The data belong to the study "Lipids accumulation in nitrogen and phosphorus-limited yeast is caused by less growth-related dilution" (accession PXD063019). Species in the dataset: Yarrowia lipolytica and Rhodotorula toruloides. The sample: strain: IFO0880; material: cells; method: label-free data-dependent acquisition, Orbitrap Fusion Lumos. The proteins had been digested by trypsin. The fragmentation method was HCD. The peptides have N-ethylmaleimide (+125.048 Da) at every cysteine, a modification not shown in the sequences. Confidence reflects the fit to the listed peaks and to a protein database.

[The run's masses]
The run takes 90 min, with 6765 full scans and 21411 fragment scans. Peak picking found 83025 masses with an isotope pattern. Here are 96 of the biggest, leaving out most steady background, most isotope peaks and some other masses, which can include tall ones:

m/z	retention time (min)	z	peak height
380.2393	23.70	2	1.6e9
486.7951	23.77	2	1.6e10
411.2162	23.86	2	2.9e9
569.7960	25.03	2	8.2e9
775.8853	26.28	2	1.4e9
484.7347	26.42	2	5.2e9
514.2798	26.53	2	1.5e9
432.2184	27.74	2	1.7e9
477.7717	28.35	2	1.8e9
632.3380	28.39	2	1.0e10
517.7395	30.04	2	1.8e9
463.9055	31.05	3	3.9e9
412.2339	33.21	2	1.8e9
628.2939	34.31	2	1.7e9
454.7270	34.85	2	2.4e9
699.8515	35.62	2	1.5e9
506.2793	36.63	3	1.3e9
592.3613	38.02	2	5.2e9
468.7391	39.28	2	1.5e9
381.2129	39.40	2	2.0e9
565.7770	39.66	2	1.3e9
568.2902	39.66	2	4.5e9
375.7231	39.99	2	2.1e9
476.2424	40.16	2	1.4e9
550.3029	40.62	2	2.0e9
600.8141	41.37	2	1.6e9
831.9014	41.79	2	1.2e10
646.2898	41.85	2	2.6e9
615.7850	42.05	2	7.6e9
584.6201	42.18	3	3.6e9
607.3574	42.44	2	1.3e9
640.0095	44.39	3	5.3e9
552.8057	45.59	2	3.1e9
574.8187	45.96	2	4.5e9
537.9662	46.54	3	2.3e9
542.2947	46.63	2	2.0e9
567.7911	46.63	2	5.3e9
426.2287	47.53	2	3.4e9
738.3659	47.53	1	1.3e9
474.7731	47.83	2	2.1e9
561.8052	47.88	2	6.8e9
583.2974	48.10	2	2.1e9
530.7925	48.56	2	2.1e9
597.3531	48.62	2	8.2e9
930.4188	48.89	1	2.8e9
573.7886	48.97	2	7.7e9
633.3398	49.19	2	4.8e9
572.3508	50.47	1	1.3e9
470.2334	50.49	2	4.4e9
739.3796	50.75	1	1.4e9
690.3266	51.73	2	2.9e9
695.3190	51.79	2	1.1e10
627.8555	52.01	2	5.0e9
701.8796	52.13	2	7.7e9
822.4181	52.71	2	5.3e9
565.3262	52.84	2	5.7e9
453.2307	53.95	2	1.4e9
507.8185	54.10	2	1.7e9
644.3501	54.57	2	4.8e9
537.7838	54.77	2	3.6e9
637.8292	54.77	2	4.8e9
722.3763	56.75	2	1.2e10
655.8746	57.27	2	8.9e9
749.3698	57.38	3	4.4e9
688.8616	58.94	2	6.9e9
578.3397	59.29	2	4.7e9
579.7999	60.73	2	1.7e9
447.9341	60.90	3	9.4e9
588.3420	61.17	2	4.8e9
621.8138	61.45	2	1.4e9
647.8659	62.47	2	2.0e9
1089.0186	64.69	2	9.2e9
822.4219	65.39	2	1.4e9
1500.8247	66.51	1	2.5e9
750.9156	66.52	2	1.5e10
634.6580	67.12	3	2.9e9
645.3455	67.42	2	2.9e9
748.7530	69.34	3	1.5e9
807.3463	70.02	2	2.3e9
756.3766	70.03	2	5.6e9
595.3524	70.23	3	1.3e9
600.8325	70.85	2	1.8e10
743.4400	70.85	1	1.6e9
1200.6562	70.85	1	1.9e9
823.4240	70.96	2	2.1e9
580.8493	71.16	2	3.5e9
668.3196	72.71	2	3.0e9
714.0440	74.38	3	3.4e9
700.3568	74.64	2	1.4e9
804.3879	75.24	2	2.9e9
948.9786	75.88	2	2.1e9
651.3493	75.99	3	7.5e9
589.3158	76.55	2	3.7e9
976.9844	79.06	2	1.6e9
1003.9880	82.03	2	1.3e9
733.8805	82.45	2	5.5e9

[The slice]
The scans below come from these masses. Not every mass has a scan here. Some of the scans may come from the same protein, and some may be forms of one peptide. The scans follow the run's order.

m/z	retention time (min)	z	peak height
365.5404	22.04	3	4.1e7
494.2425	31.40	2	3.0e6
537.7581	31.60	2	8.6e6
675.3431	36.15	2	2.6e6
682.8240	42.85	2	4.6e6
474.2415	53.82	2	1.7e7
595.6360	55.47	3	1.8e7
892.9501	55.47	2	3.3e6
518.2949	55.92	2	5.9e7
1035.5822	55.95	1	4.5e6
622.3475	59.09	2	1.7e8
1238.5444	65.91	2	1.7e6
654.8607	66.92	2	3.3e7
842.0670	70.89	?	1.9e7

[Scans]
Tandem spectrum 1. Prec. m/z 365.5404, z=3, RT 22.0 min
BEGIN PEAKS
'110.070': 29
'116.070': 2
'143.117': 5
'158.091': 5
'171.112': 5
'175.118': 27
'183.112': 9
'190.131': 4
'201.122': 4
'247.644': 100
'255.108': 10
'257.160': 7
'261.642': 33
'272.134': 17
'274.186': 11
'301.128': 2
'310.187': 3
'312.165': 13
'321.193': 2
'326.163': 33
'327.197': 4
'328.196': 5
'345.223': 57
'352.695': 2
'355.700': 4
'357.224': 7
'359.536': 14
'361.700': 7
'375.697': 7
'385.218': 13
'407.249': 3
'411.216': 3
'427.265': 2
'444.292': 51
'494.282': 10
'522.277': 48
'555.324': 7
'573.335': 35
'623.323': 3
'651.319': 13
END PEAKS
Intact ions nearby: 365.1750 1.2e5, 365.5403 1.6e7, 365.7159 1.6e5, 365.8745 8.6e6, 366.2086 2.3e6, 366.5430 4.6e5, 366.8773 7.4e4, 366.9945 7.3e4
Match: DRLHEVAVR (0.99)
Identified fragments: 175.118 (y1), 274.186 (y2), 345.223 (y3), 444.292 (y4), 573.335 (y5), 355.700 (y6²⁺), 327.197 (y8³⁺), 272.134 (b2), 385.218 (b3), 522.277 (b4), 261.642 (b4²⁺), 651.319 (b5), 326.163 (b5²⁺), 375.697 (b6²⁺), 411.216 (b7²⁺), 158.091 (y1-NH3), 257.160 (y2-NH3), 328.196 (y3-NH3), 427.265 (y4-NH3), 555.324 (y5-H2O), 255.108 (b2-NH3), 357.224 (a3), 494.282 (a4), 623.323 (a5), 359.536 (parent-H2O³⁺), 143.117 (internal VA-CO), 171.112 (internal VA), 407.249 (internal RLH), 110.070 (imm H)

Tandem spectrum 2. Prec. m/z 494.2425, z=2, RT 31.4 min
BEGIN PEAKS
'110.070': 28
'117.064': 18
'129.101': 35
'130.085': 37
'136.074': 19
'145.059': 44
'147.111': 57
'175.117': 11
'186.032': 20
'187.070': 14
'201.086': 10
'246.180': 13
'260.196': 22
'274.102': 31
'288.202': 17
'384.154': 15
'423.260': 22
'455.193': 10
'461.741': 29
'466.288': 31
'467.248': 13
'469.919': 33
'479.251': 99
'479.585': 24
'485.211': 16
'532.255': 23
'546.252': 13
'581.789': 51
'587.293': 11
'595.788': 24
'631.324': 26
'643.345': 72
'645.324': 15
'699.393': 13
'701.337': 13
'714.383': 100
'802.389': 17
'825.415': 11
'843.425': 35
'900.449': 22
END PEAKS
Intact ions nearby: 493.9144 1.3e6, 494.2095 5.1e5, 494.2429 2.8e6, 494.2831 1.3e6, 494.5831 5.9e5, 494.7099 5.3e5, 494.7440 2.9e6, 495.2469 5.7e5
Match: SGEAGYYIK (0.99)
Identified fragments: 147.111 (y1), 260.196 (y2), 423.260 (y3), 643.345 (y5), 714.383 (y6), 843.425 (y7), 900.449 (y8), 145.059 (b2), 274.102 (b3), 129.101 (y1-H2O), 130.085 (y1-NH3), 825.415 (y7-H2O), 384.154 (b5-H2O), 117.064 (a2), 187.070 (internal GE), 201.086 (internal EA), 455.193 (internal AGYY), 136.074 (imm Y)

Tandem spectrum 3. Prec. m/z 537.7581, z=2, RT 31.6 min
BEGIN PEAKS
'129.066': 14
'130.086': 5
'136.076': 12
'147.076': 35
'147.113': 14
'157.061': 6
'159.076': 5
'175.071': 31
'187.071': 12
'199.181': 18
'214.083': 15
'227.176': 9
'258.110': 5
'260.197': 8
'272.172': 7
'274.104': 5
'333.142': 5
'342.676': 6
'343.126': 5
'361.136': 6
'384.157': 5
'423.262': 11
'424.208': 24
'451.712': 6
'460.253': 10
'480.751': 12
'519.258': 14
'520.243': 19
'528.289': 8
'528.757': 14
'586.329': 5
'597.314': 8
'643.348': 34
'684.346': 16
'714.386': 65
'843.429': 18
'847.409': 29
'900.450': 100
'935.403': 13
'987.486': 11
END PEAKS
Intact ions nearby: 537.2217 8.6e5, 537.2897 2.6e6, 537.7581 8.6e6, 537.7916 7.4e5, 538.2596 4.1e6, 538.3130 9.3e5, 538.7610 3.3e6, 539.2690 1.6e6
Relative to scan 2, the neutral mass is about 87.03 Da heavier. Shared peaks include that scan's y1, y2, y3, y5, y6, y7 and y8. Moved by the same mass: that scan's b3 to 361.136 (b4 here).
Match: SSGEAGYYIK (0.99)
Identified fragments: 147.113 (y1), 260.197 (y2), 423.262 (y3), 586.329 (y4), 643.348 (y5), 714.386 (y6), 843.429 (y7), 900.450 (y8), 987.486 (y9), 175.071 (b2), 361.136 (b4), 130.086 (y1-NH3), 157.061 (b2-H2O), 214.083 (b3-H2O), 343.126 (b4-H2O), 147.076 (a2), 333.142 (a4), 528.757 (parent-H2O²⁺), 129.066 (internal AG), 159.076 (internal GE-CO), 187.071 (internal GE), 258.110 (internal GEA), 274.104 (internal SGE), 384.157 (internal GYY), 136.076 (imm Y)

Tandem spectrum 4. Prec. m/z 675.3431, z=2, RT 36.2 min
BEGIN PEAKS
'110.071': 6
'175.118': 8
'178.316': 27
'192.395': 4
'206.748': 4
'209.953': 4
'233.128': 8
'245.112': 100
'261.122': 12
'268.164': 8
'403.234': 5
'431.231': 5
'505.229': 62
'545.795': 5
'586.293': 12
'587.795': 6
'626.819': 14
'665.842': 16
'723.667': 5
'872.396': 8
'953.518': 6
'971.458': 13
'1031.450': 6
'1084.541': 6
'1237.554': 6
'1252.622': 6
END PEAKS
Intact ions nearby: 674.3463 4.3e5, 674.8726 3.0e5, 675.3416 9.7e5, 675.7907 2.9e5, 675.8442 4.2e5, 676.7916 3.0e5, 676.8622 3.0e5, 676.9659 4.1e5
Match: PPALVNGDGPAADR (0.90)
Identified fragments: 175.118 (y1), 586.293 (y6), 872.396 (y9), 971.458 (y10), 1084.541 (y11), 1252.622 (y13), 626.819 (y13²⁺)

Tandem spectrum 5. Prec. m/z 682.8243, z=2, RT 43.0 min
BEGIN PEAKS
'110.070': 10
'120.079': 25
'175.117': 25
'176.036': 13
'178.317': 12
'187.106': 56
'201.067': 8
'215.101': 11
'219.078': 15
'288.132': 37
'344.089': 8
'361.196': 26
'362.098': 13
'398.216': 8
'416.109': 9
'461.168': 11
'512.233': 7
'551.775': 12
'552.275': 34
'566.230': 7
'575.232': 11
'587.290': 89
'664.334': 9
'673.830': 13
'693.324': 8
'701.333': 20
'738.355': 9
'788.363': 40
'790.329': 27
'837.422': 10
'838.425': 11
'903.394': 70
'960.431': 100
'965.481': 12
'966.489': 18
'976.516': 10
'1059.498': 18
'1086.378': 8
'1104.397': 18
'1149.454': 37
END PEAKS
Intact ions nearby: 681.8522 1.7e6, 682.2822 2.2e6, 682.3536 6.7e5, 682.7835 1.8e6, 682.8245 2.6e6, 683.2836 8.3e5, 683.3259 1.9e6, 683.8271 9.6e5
Match: GTFVGLNEENER (0.80) or something unlisted (0.20)
Identified fragments: 175.117 (y1), 790.329 (y6), 960.431 (y8), 1059.498 (y9), 288.132 (b3-H2O), 673.830 (parent-H2O²⁺), 120.079 (imm F)

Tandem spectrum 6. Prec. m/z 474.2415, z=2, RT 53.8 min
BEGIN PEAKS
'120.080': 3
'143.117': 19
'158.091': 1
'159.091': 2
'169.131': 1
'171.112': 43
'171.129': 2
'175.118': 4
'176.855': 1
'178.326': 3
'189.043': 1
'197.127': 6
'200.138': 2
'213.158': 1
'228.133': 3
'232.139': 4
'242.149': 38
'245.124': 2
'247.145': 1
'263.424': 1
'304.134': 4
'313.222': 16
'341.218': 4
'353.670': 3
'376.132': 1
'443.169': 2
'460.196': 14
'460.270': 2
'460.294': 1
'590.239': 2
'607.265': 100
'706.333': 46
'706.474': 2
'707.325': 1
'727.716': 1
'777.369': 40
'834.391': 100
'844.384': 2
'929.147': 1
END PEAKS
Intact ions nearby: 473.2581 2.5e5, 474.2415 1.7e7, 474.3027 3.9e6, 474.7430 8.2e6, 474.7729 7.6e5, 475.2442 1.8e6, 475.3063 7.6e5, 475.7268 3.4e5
Match: LGAVFCGR (0.99)
Identified fragments: 175.118 (y1), 232.139 (y2), 460.196 (y3), 607.265 (y4), 304.134 (y4²⁺), 706.333 (y5), 353.670 (y5²⁺), 777.369 (y6), 834.391 (y7), 171.112 (b2), 242.149 (b3), 341.218 (b4), 158.091 (y1-NH3), 443.169 (y3-NH3), 590.239 (y4-NH3), 143.117 (a2), 313.222 (a4), 228.133 (internal GAV), 247.145 (internal VF), 376.132 (internal FC), 120.080 (imm F)

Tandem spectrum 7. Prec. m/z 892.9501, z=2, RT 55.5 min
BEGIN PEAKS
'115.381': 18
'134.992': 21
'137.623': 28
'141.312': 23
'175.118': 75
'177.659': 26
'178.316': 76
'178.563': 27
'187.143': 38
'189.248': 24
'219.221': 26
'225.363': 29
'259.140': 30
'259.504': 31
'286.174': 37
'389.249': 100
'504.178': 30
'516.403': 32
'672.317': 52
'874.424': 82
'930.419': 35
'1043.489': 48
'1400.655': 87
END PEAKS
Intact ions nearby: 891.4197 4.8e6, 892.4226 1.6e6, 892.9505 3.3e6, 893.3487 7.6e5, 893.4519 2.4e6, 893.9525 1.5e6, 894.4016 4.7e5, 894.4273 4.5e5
Match: TLAVTQQIEEHAASMR (0.90)
Identified fragments: 175.118 (y1), 672.317 (y6), 930.419 (y8), 1043.489 (y9), 1400.655 (y12), 286.174 (b3), 187.143 (a2)

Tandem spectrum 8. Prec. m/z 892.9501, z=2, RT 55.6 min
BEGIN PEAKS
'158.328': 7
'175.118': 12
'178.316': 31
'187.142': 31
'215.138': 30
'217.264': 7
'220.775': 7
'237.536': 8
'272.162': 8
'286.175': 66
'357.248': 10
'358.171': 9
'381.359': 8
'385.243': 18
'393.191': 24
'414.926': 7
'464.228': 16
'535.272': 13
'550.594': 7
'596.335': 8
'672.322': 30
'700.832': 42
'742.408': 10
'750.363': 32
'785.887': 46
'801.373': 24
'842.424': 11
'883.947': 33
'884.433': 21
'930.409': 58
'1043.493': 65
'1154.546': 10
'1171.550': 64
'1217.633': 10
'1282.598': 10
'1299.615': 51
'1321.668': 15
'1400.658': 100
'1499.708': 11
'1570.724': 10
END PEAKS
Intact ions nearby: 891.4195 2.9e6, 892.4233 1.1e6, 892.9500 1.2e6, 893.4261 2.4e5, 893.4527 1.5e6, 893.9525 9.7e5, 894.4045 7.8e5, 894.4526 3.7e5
The same precursor as scan 7 and at about the same time. The peaks in common include that scan's b3, y1, y6, y8, y9 and y12.
Match: TLAVTQQIEEHAASMR (0.99)
Identified fragments: 175.118 (y1), 393.191 (y3), 464.228 (y4), 535.272 (y5), 672.322 (y6), 801.373 (y7), 930.409 (y8), 1043.493 (y9), 1171.550 (y10), 1299.615 (y11), 1400.658 (y12), 700.832 (y12²⁺), 1499.708 (y13), 750.363 (y13²⁺), 785.887 (y14²⁺), 842.424 (y15²⁺), 215.138 (b2), 286.175 (b3), 385.243 (b4), 742.408 (b7), 1321.668 (b12), 1282.598 (y11-NH3), 596.335 (b6-H2O), 187.142 (a2), 357.248 (a4), 883.947 (parent-H2O²⁺), 884.433 (parent-NH3²⁺), 272.162 (internal AVT), 358.171 (internal TQQ)

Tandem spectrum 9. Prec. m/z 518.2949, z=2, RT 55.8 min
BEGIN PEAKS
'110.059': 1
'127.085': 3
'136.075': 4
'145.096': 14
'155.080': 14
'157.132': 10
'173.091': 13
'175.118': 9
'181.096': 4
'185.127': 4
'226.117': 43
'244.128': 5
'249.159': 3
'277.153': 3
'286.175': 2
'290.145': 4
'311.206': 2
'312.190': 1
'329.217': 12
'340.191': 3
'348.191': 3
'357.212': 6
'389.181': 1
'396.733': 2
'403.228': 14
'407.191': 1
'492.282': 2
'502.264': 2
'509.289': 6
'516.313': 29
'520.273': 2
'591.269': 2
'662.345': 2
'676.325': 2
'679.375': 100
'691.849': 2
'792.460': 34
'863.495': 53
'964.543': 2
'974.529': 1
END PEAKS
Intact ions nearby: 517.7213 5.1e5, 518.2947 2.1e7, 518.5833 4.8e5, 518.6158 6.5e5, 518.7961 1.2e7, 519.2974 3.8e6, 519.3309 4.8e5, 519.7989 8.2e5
Match: ATAIYLIDR (0.99)
Identified fragments: 175.118 (y1), 290.145 (y2), 403.228 (y3), 516.313 (y4), 679.375 (y5), 340.191 (y5²⁺), 792.460 (y6), 396.733 (y6²⁺), 863.495 (y7), 964.543 (y8), 173.091 (b2), 244.128 (b3), 357.212 (b4), 520.273 (b5), 662.345 (y5-NH3), 155.080 (b2-H2O), 226.117 (b3-H2O), 502.264 (b5-H2O), 145.096 (a2), 329.217 (a4), 492.282 (a5), 509.289 (parent-H2O²⁺), 157.132 (internal AI-CO), 185.127 (internal AI), 249.159 (internal IY-CO), 277.153 (internal IY), 286.175 (internal TAI), 348.191 (internal AIY), 136.075 (imm Y)

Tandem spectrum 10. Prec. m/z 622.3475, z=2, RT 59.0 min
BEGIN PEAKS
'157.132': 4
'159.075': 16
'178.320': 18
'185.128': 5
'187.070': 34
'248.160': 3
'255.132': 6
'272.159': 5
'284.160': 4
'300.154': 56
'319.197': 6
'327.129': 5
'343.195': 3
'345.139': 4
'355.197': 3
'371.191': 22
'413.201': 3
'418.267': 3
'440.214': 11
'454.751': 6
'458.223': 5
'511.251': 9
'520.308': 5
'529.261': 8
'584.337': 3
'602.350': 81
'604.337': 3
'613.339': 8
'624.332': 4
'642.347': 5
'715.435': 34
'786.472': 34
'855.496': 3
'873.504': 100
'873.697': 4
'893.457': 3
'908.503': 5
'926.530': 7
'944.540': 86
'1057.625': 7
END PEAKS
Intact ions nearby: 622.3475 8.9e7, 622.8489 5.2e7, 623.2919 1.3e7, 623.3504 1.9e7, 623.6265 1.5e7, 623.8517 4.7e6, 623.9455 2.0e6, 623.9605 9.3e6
Match: DALASALPSVATK (0.99)
Identified fragments: 248.160 (y2), 319.197 (y3), 418.267 (y4), 602.350 (y6), 715.435 (y7), 786.472 (y8), 873.504 (y9), 944.540 (y10), 1057.625 (y11), 187.070 (b2), 300.154 (b3), 371.191 (b4), 458.223 (b5), 529.261 (b6), 642.347 (b7), 584.337 (y6-H2O), 855.496 (y9-H2O), 926.530 (y10-H2O), 520.308 (y11-H2O²⁺), 440.214 (b5-H2O), 511.251 (b6-H2O), 624.332 (b7-H2O), 159.075 (a2), 272.159 (a3), 343.195 (a4), 613.339 (parent-H2O²⁺), 157.132 (internal AL-CO), 185.128 (internal AL), 284.160 (internal PSV), 355.197 (internal PSVA)

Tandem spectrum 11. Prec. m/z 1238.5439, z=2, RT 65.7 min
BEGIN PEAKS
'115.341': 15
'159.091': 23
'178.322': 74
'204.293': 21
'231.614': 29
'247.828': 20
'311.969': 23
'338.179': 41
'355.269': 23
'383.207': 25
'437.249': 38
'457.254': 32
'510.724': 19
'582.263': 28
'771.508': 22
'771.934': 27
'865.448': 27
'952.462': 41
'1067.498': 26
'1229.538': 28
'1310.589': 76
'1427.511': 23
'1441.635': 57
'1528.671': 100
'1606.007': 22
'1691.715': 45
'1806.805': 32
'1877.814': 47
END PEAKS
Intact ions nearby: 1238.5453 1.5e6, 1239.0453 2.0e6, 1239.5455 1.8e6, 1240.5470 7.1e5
Match: GLAGWNADYSMAGDDSGGGGTVVYR (0.90)
Identified fragments: 338.179 (y2), 437.249 (y3), 865.448 (y9), 952.462 (y10), 1067.498 (y11), 1310.589 (y14), 1441.635 (y15), 1528.671 (y16), 1691.715 (y17), 1877.814 (y19), 582.263 (b6-NH3), 1229.538 (parent-H2O²⁺), 159.091 (imm W)

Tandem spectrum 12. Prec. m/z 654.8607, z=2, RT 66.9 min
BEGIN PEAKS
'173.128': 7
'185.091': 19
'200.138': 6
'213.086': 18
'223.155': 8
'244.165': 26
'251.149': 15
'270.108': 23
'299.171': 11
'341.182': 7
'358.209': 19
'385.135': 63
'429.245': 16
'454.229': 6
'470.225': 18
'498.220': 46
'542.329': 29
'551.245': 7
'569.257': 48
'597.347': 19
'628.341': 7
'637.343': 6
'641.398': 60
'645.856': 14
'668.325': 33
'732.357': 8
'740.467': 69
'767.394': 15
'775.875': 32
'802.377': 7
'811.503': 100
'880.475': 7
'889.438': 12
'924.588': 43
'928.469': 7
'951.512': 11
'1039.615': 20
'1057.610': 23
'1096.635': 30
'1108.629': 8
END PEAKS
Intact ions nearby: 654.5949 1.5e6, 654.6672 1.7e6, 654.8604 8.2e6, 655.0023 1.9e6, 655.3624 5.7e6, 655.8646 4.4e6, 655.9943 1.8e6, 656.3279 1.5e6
Match: DPGDLAVVLANPK (0.99)
Identified fragments: 244.165 (y2), 358.209 (y3), 429.245 (y4), 542.329 (y5), 641.398 (y6), 740.467 (y7), 811.503 (y8), 924.588 (y9), 1039.615 (y10), 1096.635 (y11), 597.347 (y12²⁺), 213.086 (b2), 270.108 (b3), 385.135 (b4), 498.220 (b5), 569.257 (b6), 668.325 (b7), 767.394 (b8), 880.475 (b9), 951.512 (b10), 341.182 (y3-NH3), 551.245 (b6-H2O), 185.091 (a2), 470.225 (a5), 645.856 (parent-H2O²⁺), 299.171 (internal LAN), 454.229 (internal PGDLA)

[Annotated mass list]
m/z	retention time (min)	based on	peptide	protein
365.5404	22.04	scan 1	DRLHEVAVR	Voltage gated chloride channel domain-containing protein (A0A2T0AE05)
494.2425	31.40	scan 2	SGEAGYYIK	phenylalanine--tRNA ligase (A0A0K3CC46)
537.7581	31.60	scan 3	SSGEAGYYIK	phenylalanine--tRNA ligase (A0A0K3CC46)
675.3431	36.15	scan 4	PPALVNGDGPAADR	Histone deacetylation protein Rxt3-domain containing protein (A0A2T0A499)
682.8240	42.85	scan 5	GTFVGLNEENER (uncertain)	Histone deacetylation protein Rxt3-domain containing protein (A0A2T0A499), if the peptide is right
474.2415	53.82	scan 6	LGAVFCGR	phenylalanine--tRNA ligase (A0A0K3CC46)
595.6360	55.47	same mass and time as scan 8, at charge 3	TLAVTQQIEEHAASMR	phenylalanine--tRNA ligase (A0A0K3CC46)
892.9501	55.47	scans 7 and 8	TLAVTQQIEEHAASMR	phenylalanine--tRNA ligase (A0A0K3CC46)
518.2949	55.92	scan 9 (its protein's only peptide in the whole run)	ATAIYLIDR	DNA topoisomerase I (A0A061B2D8) (rests on one peptide)
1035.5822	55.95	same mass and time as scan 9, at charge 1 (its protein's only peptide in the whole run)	ATAIYLIDR	DNA topoisomerase I (A0A061B2D8) (rests on one peptide)
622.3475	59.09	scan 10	DALASALPSVATK	phenylalanine--tRNA ligase (A0A0K3CC46)
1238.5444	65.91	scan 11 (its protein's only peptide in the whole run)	GLAGWNADYSMAGDDSGGGGTVVYR	t-SNARE (A0A2T0AIU7) (rests on one peptide)
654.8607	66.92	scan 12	DPGDLAVVLANPK	phenylalanine--tRNA ligase (A0A0K3CC46)
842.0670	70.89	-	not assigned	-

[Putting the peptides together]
- Scans 2, 3, 6, 7, 8, 10 and 12: 6 peptides of phenylalanine--tRNA ligase (FGENESH: predicted gene_3.437, A0A0K3CC46). These scans cover residues 44-59, 890-902, 956-963, 991-1000 and 1081-1093 of its 1136 residues.